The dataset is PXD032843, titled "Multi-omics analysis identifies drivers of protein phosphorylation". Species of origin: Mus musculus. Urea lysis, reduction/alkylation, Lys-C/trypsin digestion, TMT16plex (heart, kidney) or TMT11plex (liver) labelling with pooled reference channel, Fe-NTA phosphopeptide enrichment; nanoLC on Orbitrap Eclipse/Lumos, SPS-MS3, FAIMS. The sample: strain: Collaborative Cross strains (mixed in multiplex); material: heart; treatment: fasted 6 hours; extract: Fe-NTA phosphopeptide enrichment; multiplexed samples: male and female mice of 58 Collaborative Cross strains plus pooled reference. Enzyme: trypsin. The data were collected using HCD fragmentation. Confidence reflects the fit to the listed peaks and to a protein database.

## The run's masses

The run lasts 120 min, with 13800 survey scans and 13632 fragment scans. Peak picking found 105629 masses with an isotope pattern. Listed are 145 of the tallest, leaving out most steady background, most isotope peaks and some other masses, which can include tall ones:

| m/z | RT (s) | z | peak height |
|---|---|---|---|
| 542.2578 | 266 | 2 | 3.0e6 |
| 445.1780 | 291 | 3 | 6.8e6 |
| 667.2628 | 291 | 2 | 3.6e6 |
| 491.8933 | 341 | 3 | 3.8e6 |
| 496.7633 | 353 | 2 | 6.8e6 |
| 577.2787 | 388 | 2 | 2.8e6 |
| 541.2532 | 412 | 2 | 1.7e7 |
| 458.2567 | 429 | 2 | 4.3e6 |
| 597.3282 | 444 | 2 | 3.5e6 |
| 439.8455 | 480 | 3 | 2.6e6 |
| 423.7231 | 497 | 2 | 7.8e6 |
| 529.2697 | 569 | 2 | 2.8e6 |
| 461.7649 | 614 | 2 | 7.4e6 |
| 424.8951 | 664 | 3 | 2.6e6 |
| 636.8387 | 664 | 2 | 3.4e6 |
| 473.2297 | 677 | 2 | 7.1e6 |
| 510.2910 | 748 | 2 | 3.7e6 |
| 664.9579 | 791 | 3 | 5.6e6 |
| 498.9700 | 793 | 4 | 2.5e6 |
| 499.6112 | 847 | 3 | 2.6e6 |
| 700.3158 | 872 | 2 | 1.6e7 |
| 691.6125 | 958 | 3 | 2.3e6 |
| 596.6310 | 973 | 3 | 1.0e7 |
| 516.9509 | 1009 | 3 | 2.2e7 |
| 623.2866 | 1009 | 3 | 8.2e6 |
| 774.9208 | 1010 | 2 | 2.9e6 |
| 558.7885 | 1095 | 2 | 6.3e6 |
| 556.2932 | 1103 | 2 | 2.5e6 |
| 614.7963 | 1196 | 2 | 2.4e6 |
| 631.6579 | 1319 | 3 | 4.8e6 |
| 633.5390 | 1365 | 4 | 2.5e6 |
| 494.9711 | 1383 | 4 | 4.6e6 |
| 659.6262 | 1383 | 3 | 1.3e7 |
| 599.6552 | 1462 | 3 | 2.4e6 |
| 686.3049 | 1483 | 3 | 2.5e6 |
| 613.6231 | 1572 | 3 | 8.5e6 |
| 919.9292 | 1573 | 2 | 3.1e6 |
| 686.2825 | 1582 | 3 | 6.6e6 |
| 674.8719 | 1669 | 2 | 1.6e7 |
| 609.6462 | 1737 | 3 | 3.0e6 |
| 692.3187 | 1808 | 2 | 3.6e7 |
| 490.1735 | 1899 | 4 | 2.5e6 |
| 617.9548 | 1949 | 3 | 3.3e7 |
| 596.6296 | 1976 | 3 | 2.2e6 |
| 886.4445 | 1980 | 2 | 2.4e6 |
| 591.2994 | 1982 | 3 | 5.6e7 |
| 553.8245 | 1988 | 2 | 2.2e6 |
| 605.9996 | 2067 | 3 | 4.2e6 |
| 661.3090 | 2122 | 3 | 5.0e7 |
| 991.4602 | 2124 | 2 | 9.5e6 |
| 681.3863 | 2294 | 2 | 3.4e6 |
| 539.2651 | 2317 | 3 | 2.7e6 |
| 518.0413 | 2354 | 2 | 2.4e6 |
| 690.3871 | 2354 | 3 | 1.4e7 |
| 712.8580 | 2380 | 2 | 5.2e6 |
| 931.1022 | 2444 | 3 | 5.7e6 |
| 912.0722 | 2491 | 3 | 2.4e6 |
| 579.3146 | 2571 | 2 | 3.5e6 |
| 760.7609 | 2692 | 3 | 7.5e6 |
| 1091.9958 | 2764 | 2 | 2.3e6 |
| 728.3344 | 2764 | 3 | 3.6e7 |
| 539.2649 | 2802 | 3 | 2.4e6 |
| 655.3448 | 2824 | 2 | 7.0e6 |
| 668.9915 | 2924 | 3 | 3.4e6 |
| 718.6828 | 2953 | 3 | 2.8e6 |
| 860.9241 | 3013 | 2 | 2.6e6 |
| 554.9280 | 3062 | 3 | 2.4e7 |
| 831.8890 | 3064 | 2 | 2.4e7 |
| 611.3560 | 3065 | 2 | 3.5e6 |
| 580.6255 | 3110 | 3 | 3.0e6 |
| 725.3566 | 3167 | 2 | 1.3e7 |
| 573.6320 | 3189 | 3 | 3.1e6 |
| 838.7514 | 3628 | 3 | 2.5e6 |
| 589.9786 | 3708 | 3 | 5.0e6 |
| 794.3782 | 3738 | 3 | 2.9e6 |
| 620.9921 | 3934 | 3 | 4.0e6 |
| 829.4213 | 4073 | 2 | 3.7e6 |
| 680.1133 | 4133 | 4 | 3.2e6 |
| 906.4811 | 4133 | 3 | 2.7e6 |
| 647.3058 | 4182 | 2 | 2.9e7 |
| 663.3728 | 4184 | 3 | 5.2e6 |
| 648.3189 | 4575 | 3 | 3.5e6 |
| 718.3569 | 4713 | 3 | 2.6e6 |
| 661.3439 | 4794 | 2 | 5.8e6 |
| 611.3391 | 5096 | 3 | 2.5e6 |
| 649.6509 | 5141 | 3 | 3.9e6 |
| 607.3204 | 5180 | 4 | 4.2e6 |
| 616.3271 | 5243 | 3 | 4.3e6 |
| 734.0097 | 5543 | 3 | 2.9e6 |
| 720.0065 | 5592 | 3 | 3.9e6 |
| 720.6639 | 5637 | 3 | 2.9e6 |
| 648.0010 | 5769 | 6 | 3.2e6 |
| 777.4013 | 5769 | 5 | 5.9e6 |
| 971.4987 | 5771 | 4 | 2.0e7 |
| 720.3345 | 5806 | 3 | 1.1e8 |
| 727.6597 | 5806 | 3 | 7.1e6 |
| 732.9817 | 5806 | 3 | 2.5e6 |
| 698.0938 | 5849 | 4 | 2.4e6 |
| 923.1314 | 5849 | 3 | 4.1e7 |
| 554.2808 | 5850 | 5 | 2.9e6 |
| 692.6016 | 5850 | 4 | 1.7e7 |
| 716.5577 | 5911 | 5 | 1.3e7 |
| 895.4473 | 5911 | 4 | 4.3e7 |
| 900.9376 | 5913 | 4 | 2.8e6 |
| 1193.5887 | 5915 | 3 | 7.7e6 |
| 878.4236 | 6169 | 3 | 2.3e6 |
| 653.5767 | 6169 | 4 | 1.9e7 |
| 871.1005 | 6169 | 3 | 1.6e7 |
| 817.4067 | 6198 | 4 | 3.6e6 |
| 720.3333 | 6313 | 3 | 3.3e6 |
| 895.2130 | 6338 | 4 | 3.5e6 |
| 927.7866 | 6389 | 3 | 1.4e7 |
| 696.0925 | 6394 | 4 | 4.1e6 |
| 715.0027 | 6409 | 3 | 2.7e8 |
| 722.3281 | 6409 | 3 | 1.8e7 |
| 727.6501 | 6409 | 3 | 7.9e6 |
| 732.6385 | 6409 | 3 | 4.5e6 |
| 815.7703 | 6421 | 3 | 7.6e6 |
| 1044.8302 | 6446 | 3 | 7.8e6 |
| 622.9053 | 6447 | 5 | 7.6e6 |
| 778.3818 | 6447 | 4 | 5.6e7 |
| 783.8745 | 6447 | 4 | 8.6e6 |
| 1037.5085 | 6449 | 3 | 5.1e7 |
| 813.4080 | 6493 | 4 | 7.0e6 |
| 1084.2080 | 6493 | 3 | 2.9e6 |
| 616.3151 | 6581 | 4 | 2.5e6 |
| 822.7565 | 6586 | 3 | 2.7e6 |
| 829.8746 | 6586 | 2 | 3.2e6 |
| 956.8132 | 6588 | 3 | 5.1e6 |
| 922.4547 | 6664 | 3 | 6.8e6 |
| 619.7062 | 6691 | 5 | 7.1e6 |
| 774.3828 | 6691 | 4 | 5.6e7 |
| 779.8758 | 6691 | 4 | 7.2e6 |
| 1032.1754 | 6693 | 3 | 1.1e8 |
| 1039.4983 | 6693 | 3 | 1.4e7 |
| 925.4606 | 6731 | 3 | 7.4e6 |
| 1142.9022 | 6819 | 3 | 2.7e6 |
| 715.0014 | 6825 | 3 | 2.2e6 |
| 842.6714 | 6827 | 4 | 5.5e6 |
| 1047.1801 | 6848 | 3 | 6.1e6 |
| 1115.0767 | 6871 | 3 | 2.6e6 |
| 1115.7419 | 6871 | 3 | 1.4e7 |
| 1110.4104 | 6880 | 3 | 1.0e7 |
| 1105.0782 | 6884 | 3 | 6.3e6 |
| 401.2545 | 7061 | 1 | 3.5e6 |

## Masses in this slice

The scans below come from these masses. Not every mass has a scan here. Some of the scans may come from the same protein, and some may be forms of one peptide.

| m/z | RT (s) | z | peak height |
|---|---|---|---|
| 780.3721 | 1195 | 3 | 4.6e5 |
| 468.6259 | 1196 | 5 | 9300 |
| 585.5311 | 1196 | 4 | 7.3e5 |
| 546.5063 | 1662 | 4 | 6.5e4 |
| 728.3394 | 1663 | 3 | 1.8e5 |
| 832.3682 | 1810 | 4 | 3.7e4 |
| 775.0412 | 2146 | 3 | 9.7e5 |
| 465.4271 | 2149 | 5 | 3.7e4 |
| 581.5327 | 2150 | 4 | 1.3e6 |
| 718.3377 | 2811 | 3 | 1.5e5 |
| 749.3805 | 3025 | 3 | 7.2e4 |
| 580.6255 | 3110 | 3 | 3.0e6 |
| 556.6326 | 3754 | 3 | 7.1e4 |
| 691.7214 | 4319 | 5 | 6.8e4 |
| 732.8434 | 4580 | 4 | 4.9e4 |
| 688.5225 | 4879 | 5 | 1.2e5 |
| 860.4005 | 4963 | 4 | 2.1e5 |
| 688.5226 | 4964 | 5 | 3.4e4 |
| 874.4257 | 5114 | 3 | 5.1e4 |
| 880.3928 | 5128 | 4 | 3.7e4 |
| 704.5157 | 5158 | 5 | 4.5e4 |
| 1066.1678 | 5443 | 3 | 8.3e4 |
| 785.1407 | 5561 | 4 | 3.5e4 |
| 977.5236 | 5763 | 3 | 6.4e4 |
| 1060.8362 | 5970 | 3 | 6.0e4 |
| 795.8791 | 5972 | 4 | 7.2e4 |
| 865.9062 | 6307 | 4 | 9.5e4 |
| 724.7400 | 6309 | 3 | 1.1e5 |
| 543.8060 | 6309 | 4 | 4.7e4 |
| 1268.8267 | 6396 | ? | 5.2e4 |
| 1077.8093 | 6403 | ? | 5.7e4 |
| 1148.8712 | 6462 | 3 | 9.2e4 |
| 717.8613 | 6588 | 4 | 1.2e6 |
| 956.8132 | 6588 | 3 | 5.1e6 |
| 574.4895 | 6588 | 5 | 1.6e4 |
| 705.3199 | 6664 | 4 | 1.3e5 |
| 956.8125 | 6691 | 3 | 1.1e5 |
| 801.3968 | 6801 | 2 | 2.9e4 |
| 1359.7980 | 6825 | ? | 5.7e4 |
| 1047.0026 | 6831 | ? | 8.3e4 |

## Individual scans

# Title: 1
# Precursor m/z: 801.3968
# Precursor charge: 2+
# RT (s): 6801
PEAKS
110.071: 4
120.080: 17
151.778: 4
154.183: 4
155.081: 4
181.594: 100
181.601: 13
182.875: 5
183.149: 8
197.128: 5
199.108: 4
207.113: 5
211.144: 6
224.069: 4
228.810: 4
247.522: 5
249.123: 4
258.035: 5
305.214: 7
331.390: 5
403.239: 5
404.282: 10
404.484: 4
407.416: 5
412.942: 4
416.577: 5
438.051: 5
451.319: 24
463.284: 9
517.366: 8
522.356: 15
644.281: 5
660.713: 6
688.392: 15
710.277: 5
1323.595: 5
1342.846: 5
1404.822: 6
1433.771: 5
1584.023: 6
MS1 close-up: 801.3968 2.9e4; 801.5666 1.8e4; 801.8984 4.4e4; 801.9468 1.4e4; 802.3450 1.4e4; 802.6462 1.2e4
Annotated peaks: no assignments
Best candidate: none found

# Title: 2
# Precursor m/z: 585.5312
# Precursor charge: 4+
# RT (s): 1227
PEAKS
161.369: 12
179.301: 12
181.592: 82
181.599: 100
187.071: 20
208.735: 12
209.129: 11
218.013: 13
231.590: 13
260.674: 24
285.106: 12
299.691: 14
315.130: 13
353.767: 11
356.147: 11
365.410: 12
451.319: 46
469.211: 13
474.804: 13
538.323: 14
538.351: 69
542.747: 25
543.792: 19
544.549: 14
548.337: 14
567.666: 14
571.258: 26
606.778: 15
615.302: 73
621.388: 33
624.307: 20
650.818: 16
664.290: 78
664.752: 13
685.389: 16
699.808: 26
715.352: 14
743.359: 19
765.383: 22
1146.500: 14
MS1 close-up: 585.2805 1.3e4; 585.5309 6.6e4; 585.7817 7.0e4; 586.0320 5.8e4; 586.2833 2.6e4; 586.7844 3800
Annotated peaks:
187.071,int AD
260.674,y2-H2O++
299.691,b2++
315.130,int DAQ
451.319,y1+
469.211,b5++
538.351,y2+
542.747,b6++
571.258,b7++
606.778,b8++
615.302,b9-H3PO4++
621.388,y3-CH4SO+
650.818,b10-H3PO4++
664.290,b9++
685.389,y3+
699.808,b10++
743.359,b12-H3PO4++
Best candidate: [+304.2071]-RHS[+79.9663]GDFGADAQGAM[+15.9949]SK[+304.2071]
Estimated confidence: 99%
Source protein: Myoglobin (Mb, P04247)

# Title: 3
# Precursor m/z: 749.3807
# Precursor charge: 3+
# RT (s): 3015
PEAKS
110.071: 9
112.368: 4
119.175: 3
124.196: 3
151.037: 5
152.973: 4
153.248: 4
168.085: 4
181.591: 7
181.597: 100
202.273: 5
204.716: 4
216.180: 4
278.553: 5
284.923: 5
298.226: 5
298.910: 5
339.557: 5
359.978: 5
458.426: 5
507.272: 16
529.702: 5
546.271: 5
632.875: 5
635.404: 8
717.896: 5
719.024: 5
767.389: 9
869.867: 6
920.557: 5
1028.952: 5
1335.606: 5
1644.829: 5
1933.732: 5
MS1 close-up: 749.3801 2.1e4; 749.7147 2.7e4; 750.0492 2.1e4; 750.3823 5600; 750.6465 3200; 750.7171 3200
Annotated peaks:
110.071,H immonium
507.272,b2+
635.404,y3+
767.389,b4+
Best candidate: [+304.2071]-SDPYHATTGPLS[+79.9663]PSK[+304.2071]
Estimated confidence: 55%
Other contenders: none of these, 45%
Source protein: Gap junction alpha-1 protein (Gja1, P23242), if the peptide is right

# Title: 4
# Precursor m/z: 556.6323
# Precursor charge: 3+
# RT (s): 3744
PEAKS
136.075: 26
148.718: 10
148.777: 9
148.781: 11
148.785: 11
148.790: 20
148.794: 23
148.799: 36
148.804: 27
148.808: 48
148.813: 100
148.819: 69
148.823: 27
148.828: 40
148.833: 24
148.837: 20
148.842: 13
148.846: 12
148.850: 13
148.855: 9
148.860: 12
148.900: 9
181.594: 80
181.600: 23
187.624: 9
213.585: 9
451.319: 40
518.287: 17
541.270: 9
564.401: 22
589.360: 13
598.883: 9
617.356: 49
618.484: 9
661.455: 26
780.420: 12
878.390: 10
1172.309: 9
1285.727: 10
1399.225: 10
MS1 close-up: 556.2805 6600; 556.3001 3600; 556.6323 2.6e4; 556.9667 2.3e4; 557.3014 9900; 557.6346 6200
Annotated peaks:
136.075,Y immonium
451.319,y1+
518.287,b3-H3PO4+
564.401,y2+
617.356,b4-H3PO4+
661.455,y3+
780.420,b5-H3PO4+
878.390,b5+
Best candidate: [+304.2071]-SGS[+79.9663]VYEPLK[+304.2071]
Estimated confidence: 80%
Other contenders: [+304.2071]-S[+79.9663]GSVYEPLK[+304.2071], 15%
The peaks do not settle the modification site.
Source protein: Phosphorylase b kinase regulatory subunit beta (Phkb, Q7TSH2)

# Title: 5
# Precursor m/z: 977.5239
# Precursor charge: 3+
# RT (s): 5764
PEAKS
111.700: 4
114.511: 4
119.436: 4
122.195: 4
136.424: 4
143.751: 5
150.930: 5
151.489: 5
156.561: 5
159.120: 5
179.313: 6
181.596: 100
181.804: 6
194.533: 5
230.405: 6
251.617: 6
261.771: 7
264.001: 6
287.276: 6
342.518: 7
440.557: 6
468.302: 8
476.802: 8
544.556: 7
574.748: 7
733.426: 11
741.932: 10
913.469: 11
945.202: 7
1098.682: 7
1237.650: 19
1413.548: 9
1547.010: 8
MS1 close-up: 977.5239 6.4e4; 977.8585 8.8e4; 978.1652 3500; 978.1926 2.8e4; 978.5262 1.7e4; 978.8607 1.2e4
Annotated peaks:
468.302,b3-NH3++
476.802,b3++
741.932,b9-H3PO4++
913.469,y8+
1237.650,y12+
Best candidate: [+304.2071]-K[+304.2071]QSVFGASS[+79.9663]LPAGVGVPEQLDR
Estimated confidence: 30%
Other contenders: [+304.2071]-K[+304.2071]QSVFGAS[+79.9663]SLPAGVGVPEQLDR, 20%; [+304.2071]-K[+304.2071]QS[+79.9663]VFGASSLPAGVGVPEQLDR, 5%; none of these, 45%
The peaks do not settle the modification site.
Source protein: Inositol 1,4,5-trisphosphate-gated calcium channel ITPR3 (Itpr3, P70227), if the peptide is right

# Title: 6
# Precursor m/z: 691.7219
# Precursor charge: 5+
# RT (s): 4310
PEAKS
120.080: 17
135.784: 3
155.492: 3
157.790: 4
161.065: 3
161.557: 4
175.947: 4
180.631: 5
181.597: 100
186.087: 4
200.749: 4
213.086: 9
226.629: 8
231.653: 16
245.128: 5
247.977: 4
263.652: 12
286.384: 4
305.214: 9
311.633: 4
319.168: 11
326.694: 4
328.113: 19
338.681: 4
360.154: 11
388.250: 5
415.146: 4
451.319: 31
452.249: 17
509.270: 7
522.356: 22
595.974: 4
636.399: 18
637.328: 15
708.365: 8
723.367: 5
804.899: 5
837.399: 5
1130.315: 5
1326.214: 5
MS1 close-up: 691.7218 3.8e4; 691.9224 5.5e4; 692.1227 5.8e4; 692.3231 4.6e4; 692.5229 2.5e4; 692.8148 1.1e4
Annotated peaks:
120.080,F immonium
305.214,whole tag
328.113,int PDD
360.154,int PFD
451.319,y1+
452.249,b1+
509.270,b2+
522.356,y2+
636.399,y3+
637.328,b3+
708.365,b4+
837.399,b14-NH3++
Best candidate: [+304.2071]-M[+15.9949]GQAGSTISNSHAQPFDFPDDS[+79.9663]QNAK[+304.2071]
Estimated confidence: 25%
Other contenders: [+304.2071]-M[+15.9949]GQAGS[+79.9663]TISNSHAQPFDFPDDSQNAK[+304.2071], 25%; [+304.2071]-M[+15.9949]GQAGSTISNS[+79.9663]HAQPFDFPDDSQNAK[+304.2071], 15%; [+304.2071]-M[+15.9949]GQAGSTIS[+79.9663]NSHAQPFDFPDDSQNAK[+304.2071], 15%; none of these, 20%
The peaks do not settle the modification site.
Source protein: Gap junction alpha-1 protein (Gja1, P23242), if the peptide is right

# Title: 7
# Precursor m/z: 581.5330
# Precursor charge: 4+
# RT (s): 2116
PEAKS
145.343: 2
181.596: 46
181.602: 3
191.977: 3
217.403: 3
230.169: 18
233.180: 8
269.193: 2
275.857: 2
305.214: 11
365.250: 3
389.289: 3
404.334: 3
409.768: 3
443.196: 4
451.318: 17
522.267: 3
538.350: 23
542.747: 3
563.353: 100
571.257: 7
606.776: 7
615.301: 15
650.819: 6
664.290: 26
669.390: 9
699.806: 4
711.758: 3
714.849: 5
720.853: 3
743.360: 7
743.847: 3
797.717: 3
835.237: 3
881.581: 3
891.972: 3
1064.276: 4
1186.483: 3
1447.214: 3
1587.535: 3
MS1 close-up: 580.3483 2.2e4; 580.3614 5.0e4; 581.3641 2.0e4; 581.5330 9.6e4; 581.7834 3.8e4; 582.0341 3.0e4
Relative to scan 2, this peptide measures about 15.99 Da lighter. Shared peaks include that scan's b6++, b7++, b8++, b9++, b10++, y1+ and y2+. Moved by the same mass: scan 2's y3+ to 669.390.
Annotated peaks:
305.214,whole tag
443.196,b9+++
451.318,y1+
522.267,b7-H3PO4++
538.350,y2+
542.747,b6++
571.257,b7++
606.776,b8++
615.301,b9-H3PO4++
650.819,b10-H3PO4++
664.290,b9++
669.390,y3+
699.806,b10++
714.849,b11-H3PO4++
743.360,b12-H3PO4++
Best candidate: [+304.2071]-RHS[+79.9663]GDFGADAQGAMSK[+304.2071]
Estimated confidence: 99%
Source protein: Myoglobin (Mb, P04247)

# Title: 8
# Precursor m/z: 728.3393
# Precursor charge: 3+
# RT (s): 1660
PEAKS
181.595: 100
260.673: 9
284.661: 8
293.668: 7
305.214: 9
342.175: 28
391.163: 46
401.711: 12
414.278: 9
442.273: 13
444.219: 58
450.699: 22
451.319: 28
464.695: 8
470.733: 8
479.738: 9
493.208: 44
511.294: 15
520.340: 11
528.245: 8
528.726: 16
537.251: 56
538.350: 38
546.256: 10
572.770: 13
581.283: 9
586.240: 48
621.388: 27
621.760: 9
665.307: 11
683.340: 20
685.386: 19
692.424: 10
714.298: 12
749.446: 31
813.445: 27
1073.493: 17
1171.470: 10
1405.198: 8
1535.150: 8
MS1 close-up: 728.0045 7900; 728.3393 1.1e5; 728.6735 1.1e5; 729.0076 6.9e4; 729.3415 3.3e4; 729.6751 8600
Against scan 2, the neutral mass is about 156.10 Da lighter. Recurring here: scan 2's y1+, y2+ and y3+. Moved by the same mass, divided by the ion's charge: scan 2's b5++ to 391.163 (b4++ here), b6++ to 464.695 (b5++ here), b7++ to 493.208 (b6++ here), b8++ to 528.726 (b7++ here), b9++ to 586.240 (b8++ here).
Annotated peaks:
260.673,y2-H2O++
284.661,b3-H3PO4++
305.214,whole tag
342.175,b4-H3PO4++
391.163,b4++
414.278,a1+
442.273,b1+
444.219,b6-H3PO4++
451.319,y1+
464.695,b5++
479.738,b7-H3PO4++
493.208,b6++
511.294,b2-H3PO4+
520.340,y2-H2O+
528.726,b7++
537.251,b8-H3PO4++
538.350,y2+
572.770,b9-H3PO4++
586.240,b8++
621.388,y3-CH4SO+
621.760,b9++
665.307,b11-H3PO4++
683.340,b4-H3PO4+
685.386,y3+
692.424,y4-CH4SO+
714.298,b11++
749.446,y5-CH4SO+
813.445,y5+
1073.493,b8-H3PO4+
1171.470,b8+
Best candidate: [+304.2071]-HS[+79.9663]GDFGADAQGAM[+15.9949]SK[+304.2071]
Estimated confidence: 99%
Source protein: Myoglobin (Mb, P04247)

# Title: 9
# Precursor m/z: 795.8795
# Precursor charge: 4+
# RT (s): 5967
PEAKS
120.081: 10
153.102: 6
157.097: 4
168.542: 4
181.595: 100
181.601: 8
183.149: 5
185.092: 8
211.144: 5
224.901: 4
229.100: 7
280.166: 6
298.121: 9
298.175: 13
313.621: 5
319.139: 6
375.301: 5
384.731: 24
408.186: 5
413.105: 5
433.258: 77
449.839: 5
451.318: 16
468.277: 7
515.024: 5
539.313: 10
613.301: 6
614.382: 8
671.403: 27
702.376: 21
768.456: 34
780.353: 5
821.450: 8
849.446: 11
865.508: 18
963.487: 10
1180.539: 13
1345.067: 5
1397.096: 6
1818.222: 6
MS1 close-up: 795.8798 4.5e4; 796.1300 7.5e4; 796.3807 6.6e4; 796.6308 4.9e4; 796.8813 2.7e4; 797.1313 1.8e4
Annotated peaks:
120.081,F immonium
157.097,int SP-CO
183.149,int PL-CO
185.092,int SP
211.144,int PL
229.100,int PM
319.139,int FNG
384.731,y4++
433.258,y5++
451.318,y1+
468.277,b1+
539.313,b2+
614.382,y2+
671.403,y3+
702.376,b3+
768.456,y4+
821.450,a4+
849.446,b4+
865.508,y5+
963.487,b5+
1180.539,b7+
Best candidate: [+304.2071]-YAYFNGC[+57.0215]SSPTAPLS[+79.9663]PMSPPGYK[+304.2071]
Estimated confidence: 40%
Other contenders: [+304.2071]-YAYFNGC[+57.0215]SS[+79.9663]PTAPLSPMSPPGYK[+304.2071], 35%; [+304.2071]-YAYFNGC[+57.0215]SSPTAPLSPMS[+79.9663]PPGYK[+304.2071], 15%
The peaks do not settle the modification site.
Source protein: Gap junction alpha-1 protein (Gja1, P23242)

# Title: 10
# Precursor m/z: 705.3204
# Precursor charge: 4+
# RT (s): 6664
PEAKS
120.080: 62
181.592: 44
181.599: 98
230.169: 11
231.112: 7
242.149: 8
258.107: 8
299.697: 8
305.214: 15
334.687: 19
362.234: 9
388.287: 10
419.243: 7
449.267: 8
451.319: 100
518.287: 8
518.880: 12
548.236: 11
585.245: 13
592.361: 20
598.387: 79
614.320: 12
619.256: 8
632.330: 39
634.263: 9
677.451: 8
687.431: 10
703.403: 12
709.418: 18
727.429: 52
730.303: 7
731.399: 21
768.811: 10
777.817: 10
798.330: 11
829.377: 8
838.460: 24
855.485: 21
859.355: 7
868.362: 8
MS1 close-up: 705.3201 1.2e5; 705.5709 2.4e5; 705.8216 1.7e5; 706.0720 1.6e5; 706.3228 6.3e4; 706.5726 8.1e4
Annotated peaks:
120.080,F immonium
242.149,int GAI
299.697,y2++
305.214,whole tag
362.234,b1+
451.319,y1+
598.387,y2+
Best candidate: [+304.2071]-GC[+57.0215]TQSC[+57.0215]SC[+57.0215]M[+15.9949]GGAIQC[+57.0215]QNFK[+304.2071]
Estimated confidence: 30%
Other contenders: none of these, 70%
Source protein: Zonadhesin (Zan, O88799), if the peptide is right

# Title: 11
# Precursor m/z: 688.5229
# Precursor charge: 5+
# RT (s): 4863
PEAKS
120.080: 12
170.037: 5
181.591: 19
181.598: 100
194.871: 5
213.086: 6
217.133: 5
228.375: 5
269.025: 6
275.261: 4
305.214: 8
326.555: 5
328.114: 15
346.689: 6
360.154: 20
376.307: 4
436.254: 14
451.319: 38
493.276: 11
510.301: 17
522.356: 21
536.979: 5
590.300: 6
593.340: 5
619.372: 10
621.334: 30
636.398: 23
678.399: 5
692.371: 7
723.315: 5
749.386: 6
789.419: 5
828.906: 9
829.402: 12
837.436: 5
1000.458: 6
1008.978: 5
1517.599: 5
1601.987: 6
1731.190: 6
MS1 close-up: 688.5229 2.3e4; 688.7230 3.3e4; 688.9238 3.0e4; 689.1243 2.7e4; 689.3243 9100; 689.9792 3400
Annotated peaks:
120.080,F immonium
305.214,whole tag
328.114,int PDD
360.154,int PFD
436.254,b1+
451.319,y1+
493.276,b2+
522.356,y2+
593.340,a3+
619.372,y3-NH3+
621.334,b3+
636.398,y3+
692.371,b4+
749.386,b5+
828.906,b14-H3PO4++
829.402,b14-H3PO4++ M+1
Best candidate: [+304.2071]-MGQAGS[+79.9663]TISNSHAQPFDFPDDSQNAK[+304.2071]
Estimated confidence: 50%
Other contenders: [+304.2071]-MGQAGST[+79.9663]ISNSHAQPFDFPDDSQNAK[+304.2071], 15%; [+304.2071]-MGQAGSTISNS[+79.9663]HAQPFDFPDDSQNAK[+304.2071], 10%; [+304.2071]-MGQAGSTIS[+79.9663]NSHAQPFDFPDDSQNAK[+304.2071], 10%
The peaks do not settle the modification site.
Source protein: Gap junction alpha-1 protein (Gja1, P23242)

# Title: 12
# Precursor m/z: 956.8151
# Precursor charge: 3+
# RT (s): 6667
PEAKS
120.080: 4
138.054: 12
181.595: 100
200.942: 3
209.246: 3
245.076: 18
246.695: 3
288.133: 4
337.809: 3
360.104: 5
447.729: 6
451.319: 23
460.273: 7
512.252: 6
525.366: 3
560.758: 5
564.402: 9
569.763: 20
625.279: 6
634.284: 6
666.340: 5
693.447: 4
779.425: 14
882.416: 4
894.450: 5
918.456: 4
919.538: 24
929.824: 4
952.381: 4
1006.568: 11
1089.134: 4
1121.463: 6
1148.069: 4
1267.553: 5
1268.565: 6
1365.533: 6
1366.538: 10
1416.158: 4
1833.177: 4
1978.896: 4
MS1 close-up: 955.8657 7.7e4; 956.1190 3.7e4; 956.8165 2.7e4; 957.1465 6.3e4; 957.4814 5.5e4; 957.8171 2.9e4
Annotated peaks:
360.104,int DED
451.319,y1+
460.273,y5++
564.402,y2+
666.340,b3-H3PO4+
693.447,y3+
779.425,b4-H3PO4+
894.450,b5-H3PO4+
919.538,y5+
1006.568,y6+
1121.463,b6+
1267.553,b8-H3PO4+
1268.565,b8-H3PO4+ M+1
1365.533,b8+
1366.538,b8+ M+1
Best candidate: [+304.2071]-YES[+79.9663]IDEDELLASLSPEELK[+304.2071]
Estimated confidence: 99%
Source protein: Leiomodin-2 (Lmod2, Q3UHZ5)

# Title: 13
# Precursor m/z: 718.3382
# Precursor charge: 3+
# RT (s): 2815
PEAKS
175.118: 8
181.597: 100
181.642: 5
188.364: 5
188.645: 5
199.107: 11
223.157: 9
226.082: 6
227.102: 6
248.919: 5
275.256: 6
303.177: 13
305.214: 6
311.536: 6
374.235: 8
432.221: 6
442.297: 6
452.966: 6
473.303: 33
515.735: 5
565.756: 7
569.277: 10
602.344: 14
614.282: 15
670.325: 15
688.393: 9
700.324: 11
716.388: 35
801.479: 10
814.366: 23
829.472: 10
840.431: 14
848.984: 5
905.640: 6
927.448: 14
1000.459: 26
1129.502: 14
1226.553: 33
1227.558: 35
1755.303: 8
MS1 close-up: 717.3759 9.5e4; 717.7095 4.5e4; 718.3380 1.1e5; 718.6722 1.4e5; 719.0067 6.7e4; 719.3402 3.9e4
Annotated peaks:
175.118,y1+
199.107,int PE-CO
227.102,int PE
303.177,y2+
305.214,whole tag
432.221,y3+
473.303,b2-H3PO4+
569.277,y4+
602.344,b3-H3PO4+
670.325,y5+
700.324,b3+
716.388,b4-H3PO4+
814.366,b4+
829.472,b5-H3PO4+
840.431,y7+
927.448,b5+
1000.459,y8+
1129.502,y9+
1226.553,y10+
1227.558,y10+ M+1
Best candidate: [+304.2071]-S[+79.9663]VENLPEC[+57.0215]GITHEQR
Estimated confidence: 99%
Source protein: Phosphatidylinositol 4-kinase beta (Pi4kb, Q8BKC8)

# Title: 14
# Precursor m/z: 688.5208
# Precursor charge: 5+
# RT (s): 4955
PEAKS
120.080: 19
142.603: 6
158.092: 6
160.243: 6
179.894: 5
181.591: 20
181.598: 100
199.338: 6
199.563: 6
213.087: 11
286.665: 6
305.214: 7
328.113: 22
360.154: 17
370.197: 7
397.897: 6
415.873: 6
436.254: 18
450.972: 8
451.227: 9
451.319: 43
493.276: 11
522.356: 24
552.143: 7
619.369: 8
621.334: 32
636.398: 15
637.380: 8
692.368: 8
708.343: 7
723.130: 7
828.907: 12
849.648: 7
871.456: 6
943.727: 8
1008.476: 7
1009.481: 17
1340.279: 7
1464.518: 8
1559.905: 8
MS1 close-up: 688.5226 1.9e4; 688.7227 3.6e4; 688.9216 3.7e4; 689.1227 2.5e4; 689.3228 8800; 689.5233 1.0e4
Annotated peaks:
120.080,F immonium
305.214,whole tag
328.113,int PDD
360.154,int PFD
436.254,b1+
451.319,y1+
493.276,b2+
522.356,y2+
619.369,y3-NH3+
621.334,b3+
636.398,y3+
692.368,b4+
828.907,b14-H3PO4++
1008.476,b17-H3PO4++
Best candidate: [+304.2071]-MGQAGS[+79.9663]TISNSHAQPFDFPDDSQNAK[+304.2071]
Estimated confidence: 50%
Other contenders: [+304.2071]-MGQAGSTISNS[+79.9663]HAQPFDFPDDSQNAK[+304.2071], 15%; [+304.2071]-MGQAGSTIS[+79.9663]NSHAQPFDFPDDSQNAK[+304.2071], 10%; [+304.2071]-MGQAGST[+79.9663]ISNSHAQPFDFPDDSQNAK[+304.2071], 10%
The peaks do not settle the modification site.
Source protein: Gap junction alpha-1 protein (Gja1, P23242)

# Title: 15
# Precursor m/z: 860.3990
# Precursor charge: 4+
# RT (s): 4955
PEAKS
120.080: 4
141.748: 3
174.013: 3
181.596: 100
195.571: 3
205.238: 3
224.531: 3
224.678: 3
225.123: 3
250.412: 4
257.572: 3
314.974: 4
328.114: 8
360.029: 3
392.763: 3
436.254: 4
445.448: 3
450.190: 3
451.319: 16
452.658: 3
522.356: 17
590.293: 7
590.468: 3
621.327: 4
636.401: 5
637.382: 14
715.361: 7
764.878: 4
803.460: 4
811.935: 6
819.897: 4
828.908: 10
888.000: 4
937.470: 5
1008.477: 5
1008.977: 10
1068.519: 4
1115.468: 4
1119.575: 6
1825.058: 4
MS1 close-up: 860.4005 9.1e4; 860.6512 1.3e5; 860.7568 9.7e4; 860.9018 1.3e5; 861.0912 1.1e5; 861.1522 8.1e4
Annotated peaks:
120.080,F immonium
328.114,int PDD
436.254,b1+
451.319,y1+
522.356,y2+
621.327,b3+
636.401,y3+
764.878,b13-H3PO4++
828.908,b14-H3PO4++
937.470,b7+
1008.477,b17-H3PO4++
1008.977,b17-H3PO4++ M+1
1119.575,b9-H3PO4+
Best candidate: [+304.2071]-MGQAGSTIS[+79.9663]NSHAQPFDFPDDSQNAK[+304.2071]
Estimated confidence: 55%
Other contenders: [+304.2071]-MGQAGSTISNS[+79.9663]HAQPFDFPDDSQNAK[+304.2071], 30%; none of these, 15%
The peaks do not settle the modification site.
Source protein: Gap junction alpha-1 protein (Gja1, P23242)

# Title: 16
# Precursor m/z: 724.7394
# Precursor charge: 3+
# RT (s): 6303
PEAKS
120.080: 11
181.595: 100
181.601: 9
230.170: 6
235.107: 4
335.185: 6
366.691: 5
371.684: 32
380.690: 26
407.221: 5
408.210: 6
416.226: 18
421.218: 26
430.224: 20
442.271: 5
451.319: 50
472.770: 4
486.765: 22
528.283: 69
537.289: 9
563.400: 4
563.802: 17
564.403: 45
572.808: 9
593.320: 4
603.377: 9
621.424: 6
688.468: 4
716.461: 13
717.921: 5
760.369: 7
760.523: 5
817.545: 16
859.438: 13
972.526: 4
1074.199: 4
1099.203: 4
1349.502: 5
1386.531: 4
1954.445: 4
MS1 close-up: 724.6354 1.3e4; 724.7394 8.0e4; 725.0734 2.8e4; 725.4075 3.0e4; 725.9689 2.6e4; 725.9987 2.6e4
Annotated peaks:
371.684,b4-H2O++
380.690,b4++
421.218,b5-H2O++
430.224,b5++
442.271,b1+
451.319,y1+
486.765,b6++
528.283,b7-H2O++
537.289,b7++
563.802,b8-H2O++
564.403,y2+
572.808,b8++
760.369,b4+
760.523,y4-H3PO4+
817.545,y5-H3PO4+
859.438,b5+
972.526,b6+
Best candidate: [+304.2071]-HGC[+57.0215]TVLTALGT[+79.9663]ILK[+304.2071]
Estimated confidence: 95%
Other contenders: [+304.2071]-HGC[+57.0215]TVLT[+79.9663]ALGTILK[+304.2071], 5%
The peaks do not settle the modification site.
Source protein: Myoglobin (Mb, P04247)

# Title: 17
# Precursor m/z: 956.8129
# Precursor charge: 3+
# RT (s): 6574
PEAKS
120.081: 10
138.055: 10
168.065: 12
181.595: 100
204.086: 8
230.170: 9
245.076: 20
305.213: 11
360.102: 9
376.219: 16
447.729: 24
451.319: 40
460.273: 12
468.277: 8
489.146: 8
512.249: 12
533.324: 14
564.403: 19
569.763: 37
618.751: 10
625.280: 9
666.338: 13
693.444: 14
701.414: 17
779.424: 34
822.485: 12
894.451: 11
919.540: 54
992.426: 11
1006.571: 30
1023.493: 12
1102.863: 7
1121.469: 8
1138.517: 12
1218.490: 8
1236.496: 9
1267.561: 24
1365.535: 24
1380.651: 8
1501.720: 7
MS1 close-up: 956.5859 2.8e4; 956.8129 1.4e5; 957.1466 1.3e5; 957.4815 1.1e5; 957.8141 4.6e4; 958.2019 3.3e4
The same precursor as scan 12, but 2 min earlier. Shared peaks include scan 12's b6+, b8+, y1+, y2+, y3+, y5+, y5++ and y6+.
Annotated peaks:
245.076,int DE
305.213,whole tag
360.102,int DED
451.319,y1+
460.273,y5++
468.277,b1+
489.146,int DEDE
564.403,y2+
666.338,b3-H3PO4+
693.444,y3+
779.424,b4-H3PO4+
822.485,y4+
894.451,b5-H3PO4+
919.540,y5+
992.426,b5+
1006.571,y6+
1023.493,b6-H3PO4+
1121.469,b6+
1138.517,b7-H3PO4+
1218.490,b7-H2O+
1236.496,b7+
1267.561,b8-H3PO4+
1365.535,b8+
1380.651,b9-H3PO4+
Best candidate: [+304.2071]-YES[+79.9663]IDEDELLASLSPEELK[+304.2071]
Estimated confidence: 99%
Source protein: Leiomodin-2 (Lmod2, Q3UHZ5)

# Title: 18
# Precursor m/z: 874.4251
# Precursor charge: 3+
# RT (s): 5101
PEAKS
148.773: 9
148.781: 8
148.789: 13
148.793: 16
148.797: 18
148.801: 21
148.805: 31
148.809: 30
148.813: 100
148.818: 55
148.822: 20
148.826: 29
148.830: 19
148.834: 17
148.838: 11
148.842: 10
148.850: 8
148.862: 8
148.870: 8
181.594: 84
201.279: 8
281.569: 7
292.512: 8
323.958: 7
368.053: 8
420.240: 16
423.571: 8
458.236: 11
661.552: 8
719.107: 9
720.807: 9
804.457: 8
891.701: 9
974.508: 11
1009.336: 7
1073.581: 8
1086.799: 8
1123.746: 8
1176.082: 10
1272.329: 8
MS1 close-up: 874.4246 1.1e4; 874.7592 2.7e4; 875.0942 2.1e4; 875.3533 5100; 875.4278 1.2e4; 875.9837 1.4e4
Annotated peaks:
420.240,b1+
458.236,y4+
974.508,y8+
1073.581,y9+
Best candidate: [+304.2071]-DPGLS[+79.9663]QSHNDLVFLQQPEGR
Estimated confidence: 40%
Other contenders: [+304.2071]-DPGLSQS[+79.9663]HNDLVFLQQPEGR, 20%; none of these, 40%
The peaks do not settle the modification site.
Source protein: C2 domain-containing protein 2 (C2cd2, E9Q3C1), if the peptide is right

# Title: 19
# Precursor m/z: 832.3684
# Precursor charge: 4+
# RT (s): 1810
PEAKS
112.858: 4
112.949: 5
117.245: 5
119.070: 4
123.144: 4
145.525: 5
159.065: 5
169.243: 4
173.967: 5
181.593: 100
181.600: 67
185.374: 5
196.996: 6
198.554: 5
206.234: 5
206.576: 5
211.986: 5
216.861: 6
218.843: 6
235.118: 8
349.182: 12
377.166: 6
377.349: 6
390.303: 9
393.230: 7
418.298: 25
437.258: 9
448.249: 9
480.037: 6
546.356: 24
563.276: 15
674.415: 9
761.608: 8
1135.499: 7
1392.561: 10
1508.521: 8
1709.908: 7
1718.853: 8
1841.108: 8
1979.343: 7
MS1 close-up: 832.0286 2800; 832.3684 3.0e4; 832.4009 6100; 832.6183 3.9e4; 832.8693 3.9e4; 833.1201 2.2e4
Annotated peaks:
349.182,y3+
390.303,a1+
418.298,b1+
448.249,y4+
546.356,b2+
563.276,y5+
674.415,b3+
Best candidate: [+304.2071]-IQQQAGTVPHSQEEDS[+79.9663]QEEEEDVSSR
Estimated confidence: 20%
Other contenders: [+304.2071]-IQQQAGT[+79.9663]VPHSQEEDSQEEEEDVSSR, 20%; [+304.2071]-IQQQAGTVPHS[+79.9663]QEEDSQEEEEDVSSR, 20%; none of these, 40%
The peaks do not settle the modification site.
Source protein: Transmembrane protein 51 (Tmem51, Q99LG1), if the peptide is right

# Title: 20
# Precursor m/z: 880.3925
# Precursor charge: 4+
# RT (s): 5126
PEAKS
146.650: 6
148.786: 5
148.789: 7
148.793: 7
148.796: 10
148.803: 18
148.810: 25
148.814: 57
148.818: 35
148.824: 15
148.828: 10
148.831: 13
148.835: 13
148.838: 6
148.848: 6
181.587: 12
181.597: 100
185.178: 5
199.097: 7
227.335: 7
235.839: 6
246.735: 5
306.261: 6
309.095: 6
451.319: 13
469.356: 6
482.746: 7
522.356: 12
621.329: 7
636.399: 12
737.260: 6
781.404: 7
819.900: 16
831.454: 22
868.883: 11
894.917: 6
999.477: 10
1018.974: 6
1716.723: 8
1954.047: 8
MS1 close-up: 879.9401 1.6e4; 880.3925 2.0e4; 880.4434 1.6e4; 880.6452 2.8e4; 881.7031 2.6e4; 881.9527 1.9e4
Annotated peaks:
451.319,y1+
522.356,y2+
621.329,b3+
636.399,y3+
868.883,b14-H3PO4++
Best candidate: [+304.2071]-MGQAGS[+79.9663]TISNS[+79.9663]HAQPFDFPDDSQNAK[+304.2071]
Estimated confidence: 15%
Other contenders: [+304.2071]-MGQAGS[+79.9663]TIS[+79.9663]NSHAQPFDFPDDSQNAK[+304.2071], 15%; [+304.2071]-MGQAGS[+79.9663]T[+79.9663]ISNSHAQPFDFPDDSQNAK[+304.2071], 10%; [+304.2071]-MGQAGST[+79.9663]ISNS[+79.9663]HAQPFDFPDDSQNAK[+304.2071], 5%; none of these, 55%
The peaks do not settle the modification site.
Source protein: Gap junction alpha-1 protein (Gja1, P23242), if the peptide is right

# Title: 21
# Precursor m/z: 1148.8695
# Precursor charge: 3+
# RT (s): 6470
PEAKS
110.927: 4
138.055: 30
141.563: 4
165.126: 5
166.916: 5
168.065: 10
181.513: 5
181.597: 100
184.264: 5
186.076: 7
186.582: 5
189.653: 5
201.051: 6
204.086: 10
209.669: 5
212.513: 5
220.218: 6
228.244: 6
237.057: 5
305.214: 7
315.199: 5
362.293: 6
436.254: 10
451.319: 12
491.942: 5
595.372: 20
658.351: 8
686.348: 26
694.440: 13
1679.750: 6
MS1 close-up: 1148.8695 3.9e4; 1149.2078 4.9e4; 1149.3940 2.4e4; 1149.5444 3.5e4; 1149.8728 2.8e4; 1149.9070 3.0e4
Annotated peaks:
305.214,whole tag
436.254,b1+
451.319,y1+
595.372,y3+
658.351,a3+
686.348,b3+
694.440,y4+
Best candidate: [+304.2071]-MSYPETVDEILDVS[+79.9663]EDEGDELVGSK[+304.2071]
Estimated confidence: 35%
Other contenders: [+304.2071]-MSYPET[+79.9663]VDEILDVSEDEGDELVGSK[+304.2071], 25%; none of these, 40%
The peaks do not settle the modification site.
Source protein: Ankyrin-1 (Ank1, Q02357), if the peptide is right

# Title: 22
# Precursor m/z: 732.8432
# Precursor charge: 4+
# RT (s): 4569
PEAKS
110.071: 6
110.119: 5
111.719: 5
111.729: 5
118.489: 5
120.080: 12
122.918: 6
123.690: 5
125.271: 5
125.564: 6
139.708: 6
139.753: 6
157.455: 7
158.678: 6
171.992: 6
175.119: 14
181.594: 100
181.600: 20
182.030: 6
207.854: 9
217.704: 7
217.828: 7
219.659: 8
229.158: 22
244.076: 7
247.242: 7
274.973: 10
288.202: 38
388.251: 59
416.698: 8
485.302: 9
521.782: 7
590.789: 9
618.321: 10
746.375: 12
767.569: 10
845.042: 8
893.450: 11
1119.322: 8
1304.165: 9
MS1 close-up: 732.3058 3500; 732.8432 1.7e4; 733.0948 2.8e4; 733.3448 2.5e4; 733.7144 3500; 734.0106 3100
Annotated peaks:
120.080,F immonium
175.119,y1+
288.202,y2+
485.302,b2-H3PO4+
618.321,y5+
746.375,y6+
893.450,y7+
Best candidate: [+304.2071]-T[+79.9663]PPSTPPATANLSADDDFQNTDLR
Estimated confidence: 75%
Other contenders: [+304.2071]-TPPST[+79.9663]PPATANLSADDDFQNTDLR, 10%; [+304.2071]-TPPS[+79.9663]TPPATANLSADDDFQNTDLR, 5%
The peaks do not settle the modification site.
Source protein: Deoxynucleoside triphosphate triphosphohydrolase SAMHD1 (Samhd1, Q60710)

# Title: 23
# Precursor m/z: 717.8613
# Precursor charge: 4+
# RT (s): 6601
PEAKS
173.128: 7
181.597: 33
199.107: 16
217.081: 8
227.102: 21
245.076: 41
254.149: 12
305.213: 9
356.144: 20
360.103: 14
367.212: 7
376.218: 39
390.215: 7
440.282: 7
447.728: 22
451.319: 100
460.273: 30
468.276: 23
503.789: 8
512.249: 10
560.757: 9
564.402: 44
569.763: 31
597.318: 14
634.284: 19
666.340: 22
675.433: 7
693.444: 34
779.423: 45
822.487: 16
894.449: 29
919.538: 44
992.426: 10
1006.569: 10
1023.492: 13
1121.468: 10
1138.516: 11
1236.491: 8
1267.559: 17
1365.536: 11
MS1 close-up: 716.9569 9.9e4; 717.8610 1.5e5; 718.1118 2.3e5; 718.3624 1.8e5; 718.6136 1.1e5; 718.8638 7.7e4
The same neutral mass as scan 17, at another charge and at about the same time. Recurring here: that scan's b8+, y1+, y2+, y3+, y4+, y5+, y5++ and y6+.
Annotated peaks:
199.107,int PE-CO
217.081,int DE-CO
227.102,int PE
245.076,int DE
305.213,whole tag
356.144,int PEE
360.103,int DED
440.282,a1+
451.319,y1+
460.273,y5++
468.276,b1+
503.789,y6++
564.402,y2+
597.318,b2+
666.340,b3-H3PO4+
675.433,y3-H2O+
693.444,y3+
779.423,b4-H3PO4+
822.487,y4+
894.449,b5-H3PO4+
919.538,y5+
992.426,b5+
1006.569,y6+
1023.492,b6-H3PO4+
1121.468,b6+
1138.516,b7-H3PO4+
1236.491,b7+
1267.559,b8-H3PO4+
1365.536,b8+
Best candidate: [+304.2071]-YES[+79.9663]IDEDELLASLSPEELK[+304.2071]
Estimated confidence: 99%
Source protein: Leiomodin-2 (Lmod2, Q3UHZ5)

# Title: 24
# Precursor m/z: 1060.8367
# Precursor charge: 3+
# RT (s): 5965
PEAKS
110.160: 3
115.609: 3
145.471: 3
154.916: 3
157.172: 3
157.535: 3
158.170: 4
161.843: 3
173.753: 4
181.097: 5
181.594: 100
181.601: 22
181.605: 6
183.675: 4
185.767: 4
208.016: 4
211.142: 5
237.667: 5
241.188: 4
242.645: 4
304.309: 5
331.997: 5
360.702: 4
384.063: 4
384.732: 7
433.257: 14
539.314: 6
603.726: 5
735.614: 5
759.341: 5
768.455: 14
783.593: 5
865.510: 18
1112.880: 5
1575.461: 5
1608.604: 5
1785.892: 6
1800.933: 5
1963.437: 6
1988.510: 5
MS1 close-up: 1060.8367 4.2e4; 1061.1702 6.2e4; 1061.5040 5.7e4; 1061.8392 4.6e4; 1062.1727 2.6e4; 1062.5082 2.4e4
Annotated peaks:
384.732,y4++
433.257,y5++
539.314,b2+
768.455,y4+
865.510,y5+
Best candidate: [+304.2071]-YAYFNGC[+57.0215]SSPTAPLS[+79.9663]PMSPPGYK[+304.2071]
Estimated confidence: 20%
Other contenders: [+304.2071]-YAYFNGC[+57.0215]SSPTAPLSPMS[+79.9663]PPGYK[+304.2071], 20%; [+304.2071]-YAYFNGC[+57.0215]SS[+79.9663]PTAPLSPMSPPGYK[+304.2071], 10%; none of these, 50%
The peaks do not settle the modification site.
Source protein: Gap junction alpha-1 protein (Gja1, P23242), if the peptide is right

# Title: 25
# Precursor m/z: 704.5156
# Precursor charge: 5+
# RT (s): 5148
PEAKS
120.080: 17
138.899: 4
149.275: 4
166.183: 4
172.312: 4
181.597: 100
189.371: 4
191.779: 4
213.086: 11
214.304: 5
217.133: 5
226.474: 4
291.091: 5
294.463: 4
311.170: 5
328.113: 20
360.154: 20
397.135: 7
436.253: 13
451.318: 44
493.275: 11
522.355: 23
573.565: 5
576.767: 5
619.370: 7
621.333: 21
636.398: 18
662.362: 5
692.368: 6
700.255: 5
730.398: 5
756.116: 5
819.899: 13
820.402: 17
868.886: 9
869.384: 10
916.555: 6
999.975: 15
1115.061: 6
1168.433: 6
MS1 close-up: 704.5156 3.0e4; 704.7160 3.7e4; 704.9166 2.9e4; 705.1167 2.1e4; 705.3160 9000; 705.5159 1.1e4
Annotated peaks:
120.080,F immonium
328.113,int PDD
360.154,int PFD
436.253,b1+
451.318,y1+
493.275,b2+
522.355,y2+
619.370,y3-NH3+
621.333,b3+
636.398,y3+
692.368,b4+
868.886,b14-H3PO4++
869.384,b14-H3PO4++ M+1
Best candidate: [+304.2071]-MGQAGS[+79.9663]TISNS[+79.9663]HAQPFDFPDDSQNAK[+304.2071]
Estimated confidence: 30%
Other contenders: [+304.2071]-MGQAGS[+79.9663]TIS[+79.9663]NSHAQPFDFPDDSQNAK[+304.2071], 20%; [+304.2071]-MGQAGS[+79.9663]T[+79.9663]ISNSHAQPFDFPDDSQNAK[+304.2071], 15%; [+304.2071]-MGQAGST[+79.9663]ISNS[+79.9663]HAQPFDFPDDSQNAK[+304.2071], 5%; none of these, 30%
The peaks do not settle the modification site.
Source protein: Gap junction alpha-1 protein (Gja1, P23242), if the peptide is right

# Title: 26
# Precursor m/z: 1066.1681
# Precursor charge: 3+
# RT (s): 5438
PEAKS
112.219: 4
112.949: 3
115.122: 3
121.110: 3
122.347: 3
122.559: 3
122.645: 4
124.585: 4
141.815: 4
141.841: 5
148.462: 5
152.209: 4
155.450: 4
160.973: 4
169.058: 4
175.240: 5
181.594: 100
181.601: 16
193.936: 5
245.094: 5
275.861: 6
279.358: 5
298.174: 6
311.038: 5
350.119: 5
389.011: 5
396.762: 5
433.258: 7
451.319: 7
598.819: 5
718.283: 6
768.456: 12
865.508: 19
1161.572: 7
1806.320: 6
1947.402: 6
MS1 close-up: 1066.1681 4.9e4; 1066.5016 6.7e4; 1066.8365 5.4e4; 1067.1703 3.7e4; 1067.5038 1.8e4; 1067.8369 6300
Annotated peaks:
433.258,y5++
451.319,y1+
598.819,y8++
768.456,y4+
865.508,y5+
Best candidate: [+304.2071]-YAYFNGC[+57.0215]SSPTAPLS[+79.9663]PM[+15.9949]SPPGYK[+304.2071]
Estimated confidence: 25%
Other contenders: [+304.2071]-YAYFNGC[+57.0215]SS[+79.9663]PTAPLSPM[+15.9949]SPPGYK[+304.2071], 20%; [+304.2071]-YAY[+79.9663]FNGC[+57.0215]SSPTAPLSPM[+15.9949]SPPGYK[+304.2071], 5%; none of these, 50%
The peaks do not settle the modification site.
Source protein: Gap junction alpha-1 protein (Gja1, P23242), if the peptide is right

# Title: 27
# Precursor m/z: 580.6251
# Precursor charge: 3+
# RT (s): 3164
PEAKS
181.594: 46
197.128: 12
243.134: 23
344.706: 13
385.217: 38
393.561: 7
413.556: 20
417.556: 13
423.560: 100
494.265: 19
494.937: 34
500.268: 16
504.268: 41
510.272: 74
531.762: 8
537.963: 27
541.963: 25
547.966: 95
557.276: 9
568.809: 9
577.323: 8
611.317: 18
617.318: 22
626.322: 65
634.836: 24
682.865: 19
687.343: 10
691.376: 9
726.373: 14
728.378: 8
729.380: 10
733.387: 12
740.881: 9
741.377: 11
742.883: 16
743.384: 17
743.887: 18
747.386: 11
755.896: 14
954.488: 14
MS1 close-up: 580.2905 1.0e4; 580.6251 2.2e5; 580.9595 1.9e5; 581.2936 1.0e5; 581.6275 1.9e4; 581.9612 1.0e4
Annotated peaks:
243.134,y2-H2O+
344.706,b4-H3PO4++
547.966,precursor-H3PO4+++
568.809,b7++
577.323,b8-H3PO4++
617.318,b8-H2O++
626.322,b8++
634.836,b9-H3PO4++
691.376,b10-H3PO4++
755.896,b11-H3PO4++
954.488,y8+
Best candidate: [+304.2071]-AS[+79.9663]SRPRPDDLEI
Estimated confidence: 50%
Other contenders: [+304.2071]-ASS[+79.9663]RPRPDDLEI, 45%
The peaks do not settle the modification site.
Source protein: Gap junction alpha-1 protein (Gja1, P23242)

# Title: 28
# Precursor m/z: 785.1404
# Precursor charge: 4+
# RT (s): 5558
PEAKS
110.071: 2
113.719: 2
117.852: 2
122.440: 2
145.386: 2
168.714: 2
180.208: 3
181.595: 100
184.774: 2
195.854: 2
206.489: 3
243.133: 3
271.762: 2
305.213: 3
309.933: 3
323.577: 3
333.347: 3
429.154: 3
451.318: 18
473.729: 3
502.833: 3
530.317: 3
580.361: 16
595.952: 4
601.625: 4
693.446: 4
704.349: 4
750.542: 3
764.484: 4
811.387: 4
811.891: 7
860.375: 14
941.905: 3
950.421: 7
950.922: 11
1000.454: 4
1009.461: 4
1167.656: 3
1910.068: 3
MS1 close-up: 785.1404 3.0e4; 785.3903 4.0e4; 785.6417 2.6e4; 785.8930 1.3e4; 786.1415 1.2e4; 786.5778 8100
Annotated peaks:
110.071,H immonium
305.213,whole tag
429.154,int PC[+57.0215]GN
451.318,y1+
580.361,y2+
693.446,y3+
704.349,b4-H3PO4+
764.484,y4+
811.387,b13-H3PO4++
811.891,b13-H3PO4++ M+1
860.375,b13++
950.421,b15-H2O++
950.922,b15-H2O++ M+1
1000.454,b16-NH3++
Best candidate: [+304.2071]-NSES[+79.9663]PAAIHPC[+57.0215]GNPTVIEDALEK[+304.2071]
Estimated confidence: 75%
Other contenders: [+304.2071]-NS[+79.9663]ESPAAIHPC[+57.0215]GNPTVIEDALEK[+304.2071], 10%
The peaks do not settle the modification site.
Source protein: Leiomodin-2 (Lmod2, Q3UHZ5)

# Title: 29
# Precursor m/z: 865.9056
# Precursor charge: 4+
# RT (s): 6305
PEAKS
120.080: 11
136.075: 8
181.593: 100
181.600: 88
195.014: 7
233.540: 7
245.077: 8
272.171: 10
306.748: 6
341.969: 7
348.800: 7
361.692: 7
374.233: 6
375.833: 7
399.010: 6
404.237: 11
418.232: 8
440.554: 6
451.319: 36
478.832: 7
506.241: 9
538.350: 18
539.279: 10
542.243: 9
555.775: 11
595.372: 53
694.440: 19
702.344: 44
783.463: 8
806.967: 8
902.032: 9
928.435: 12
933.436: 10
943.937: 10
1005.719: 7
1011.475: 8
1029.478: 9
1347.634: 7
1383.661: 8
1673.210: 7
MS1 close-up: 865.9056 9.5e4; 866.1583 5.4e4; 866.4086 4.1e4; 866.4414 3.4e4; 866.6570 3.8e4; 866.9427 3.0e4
Annotated peaks:
136.075,Y immonium
451.319,y1+
538.350,y2+
539.279,b2+
595.372,y3+
694.440,y4+
702.344,b3+
928.435,b5+
1011.475,b6-H3PO4+
Best candidate: [+304.2071]-M[+15.9949]SYPET[+79.9663]VDEILDVSEDEGDELVGSK[+304.2071]
Estimated confidence: 75%
Other contenders: [+304.2071]-M[+15.9949]SYPETVDEILDVS[+79.9663]EDEGDELVGSK[+304.2071], 15%
The peaks do not settle the modification site.
Source protein: Ankyrin-1 (Ank1, Q02357)

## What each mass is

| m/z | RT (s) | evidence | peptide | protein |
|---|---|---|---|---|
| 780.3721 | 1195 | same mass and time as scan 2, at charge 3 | [+304.2071]-RHS[+79.9663]GDFGADAQGAM[+15.9949]SK[+304.2071] | Mb |
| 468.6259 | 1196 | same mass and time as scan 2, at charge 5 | [+304.2071]-RHS[+79.9663]GDFGADAQGAM[+15.9949]SK[+304.2071] | Mb |
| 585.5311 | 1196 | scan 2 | [+304.2071]-RHS[+79.9663]GDFGADAQGAM[+15.9949]SK[+304.2071] | Mb |
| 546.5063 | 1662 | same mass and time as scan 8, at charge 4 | [+304.2071]-HS[+79.9663]GDFGADAQGAM[+15.9949]SK[+304.2071] | Mb |
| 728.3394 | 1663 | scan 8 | [+304.2071]-HS[+79.9663]GDFGADAQGAM[+15.9949]SK[+304.2071] | Mb |
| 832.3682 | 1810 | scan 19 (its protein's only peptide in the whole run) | [+304.2071]-IQQQAGTVPHSQEEDS[+79.9663]QEEEEDVSSR (only a guess) | Tmem51, if the peptide is right (rests on one peptide) |
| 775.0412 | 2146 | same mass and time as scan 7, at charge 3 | [+304.2071]-RHS[+79.9663]GDFGADAQGAMSK[+304.2071] | Mb |
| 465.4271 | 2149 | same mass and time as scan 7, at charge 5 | [+304.2071]-RHS[+79.9663]GDFGADAQGAMSK[+304.2071] | Mb |
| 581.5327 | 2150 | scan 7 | [+304.2071]-RHS[+79.9663]GDFGADAQGAMSK[+304.2071] | Mb |
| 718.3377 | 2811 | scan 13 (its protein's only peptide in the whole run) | [+304.2071]-S[+79.9663]VENLPEC[+57.0215]GITHEQR | Pi4kb (rests on one peptide) |
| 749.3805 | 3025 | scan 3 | [+304.2071]-SDPYHATTGPLS[+79.9663]PSK[+304.2071] (uncertain) | Gja1, if the peptide is right |
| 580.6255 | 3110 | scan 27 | [+304.2071]-AS[+79.9663]SRPRPDDLEI (site uncertain) | Gja1 |
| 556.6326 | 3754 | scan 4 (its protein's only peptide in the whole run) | [+304.2071]-SGS[+79.9663]VYEPLK[+304.2071] (site uncertain) | Phkb (rests on one peptide) |
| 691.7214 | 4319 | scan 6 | [+304.2071]-M[+15.9949]GQAGSTISNSHAQPFDFPDDS[+79.9663]QNAK[+304.2071] (only a guess) | Gja1, if the peptide is right |
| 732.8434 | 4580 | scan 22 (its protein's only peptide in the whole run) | [+304.2071]-T[+79.9663]PPSTPPATANLSADDDFQNTDLR (site uncertain) | Samhd1 (rests on one peptide) |
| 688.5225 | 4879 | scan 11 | [+304.2071]-MGQAGS[+79.9663]TISNSHAQPFDFPDDSQNAK[+304.2071] (site uncertain) | Gja1 |
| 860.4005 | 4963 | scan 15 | [+304.2071]-MGQAGSTIS[+79.9663]NSHAQPFDFPDDSQNAK[+304.2071] (site uncertain) | Gja1 |
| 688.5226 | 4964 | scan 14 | [+304.2071]-MGQAGS[+79.9663]TISNSHAQPFDFPDDSQNAK[+304.2071] (site uncertain) | Gja1 |
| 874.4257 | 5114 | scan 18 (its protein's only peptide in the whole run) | [+304.2071]-DPGLS[+79.9663]QSHNDLVFLQQPEGR (only a guess) | C2cd2, if the peptide is right (rests on one peptide) |
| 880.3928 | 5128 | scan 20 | [+304.2071]-MGQAGS[+79.9663]TISNS[+79.9663]HAQPFDFPDDSQNAK[+304.2071] (only a guess) | Gja1, if the peptide is right |
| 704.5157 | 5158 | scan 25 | [+304.2071]-MGQAGS[+79.9663]TISNS[+79.9663]HAQPFDFPDDSQNAK[+304.2071] (only a guess) | Gja1, if the peptide is right |
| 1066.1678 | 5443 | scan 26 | [+304.2071]-YAYFNGC[+57.0215]SSPTAPLS[+79.9663]PM[+15.9949]SPPGYK[+304.2071] (only a guess) | Gja1, if the peptide is right |
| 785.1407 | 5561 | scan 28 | [+304.2071]-NSES[+79.9663]PAAIHPC[+57.0215]GNPTVIEDALEK[+304.2071] (site uncertain) | Lmod2 |
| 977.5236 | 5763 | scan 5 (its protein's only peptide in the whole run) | [+304.2071]-K[+304.2071]QSVFGASS[+79.9663]LPAGVGVPEQLDR (only a guess) | Itpr3, if the peptide is right (rests on one peptide) |
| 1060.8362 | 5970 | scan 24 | [+304.2071]-YAYFNGC[+57.0215]SSPTAPLS[+79.9663]PMSPPGYK[+304.2071] (only a guess) | Gja1, if the peptide is right |
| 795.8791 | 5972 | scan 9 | [+304.2071]-YAYFNGC[+57.0215]SSPTAPLS[+79.9663]PMSPPGYK[+304.2071] (site uncertain) | Gja1 |
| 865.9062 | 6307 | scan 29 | [+304.2071]-M[+15.9949]SYPET[+79.9663]VDEILDVSEDEGDELVGSK[+304.2071] (site uncertain) | Ank1 |
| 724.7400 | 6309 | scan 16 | [+304.2071]-HGC[+57.0215]TVLTALGT[+79.9663]ILK[+304.2071] (site uncertain) | Mb |
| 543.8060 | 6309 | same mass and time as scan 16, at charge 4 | [+304.2071]-HGC[+57.0215]TVLTALGT[+79.9663]ILK[+304.2071] (site uncertain) | Mb |
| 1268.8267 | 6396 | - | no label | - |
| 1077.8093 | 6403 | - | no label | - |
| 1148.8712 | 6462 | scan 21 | [+304.2071]-MSYPETVDEILDVS[+79.9663]EDEGDELVGSK[+304.2071] (only a guess) | Ank1, if the peptide is right |
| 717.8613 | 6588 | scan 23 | [+304.2071]-YES[+79.9663]IDEDELLASLSPEELK[+304.2071] | Lmod2 |
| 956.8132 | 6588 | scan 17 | [+304.2071]-YES[+79.9663]IDEDELLASLSPEELK[+304.2071] | Lmod2 |
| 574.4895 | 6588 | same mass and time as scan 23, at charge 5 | [+304.2071]-YES[+79.9663]IDEDELLASLSPEELK[+304.2071] | Lmod2 |
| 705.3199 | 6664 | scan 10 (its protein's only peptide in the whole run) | [+304.2071]-GC[+57.0215]TQSC[+57.0215]SC[+57.0215]M[+15.9949]GGAIQC[+57.0215]QNFK[+304.2071] (only a guess) | Zan, if the peptide is right (rests on one peptide) |
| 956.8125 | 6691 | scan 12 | [+304.2071]-YES[+79.9663]IDEDELLASLSPEELK[+304.2071] | Lmod2 |
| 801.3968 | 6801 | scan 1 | no label | - |
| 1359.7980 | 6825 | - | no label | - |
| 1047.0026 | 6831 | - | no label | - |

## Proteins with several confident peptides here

- Scans 2, 7, 8 and 16: 3 peptides of Myoglobin (Mb, P04247). These scans cover residues 65-78 and 119-134 of its 154 residues.
- Scans 9, 11, 14, 15 and 27: 3 peptides of Gap junction alpha-1 protein (Gja1, P23242). These scans cover residues 265-287, 320-345 and 371-382 of its 382 residues. Scans 3, 6, 20, 24, 25 and 26 may belong here too.
- Scans 12, 17, 23 and 28: 2 peptides of Leiomodin-2 (Lmod2, Q3UHZ5). These scans cover residues 13-31 and 190-212 of its 550 residues.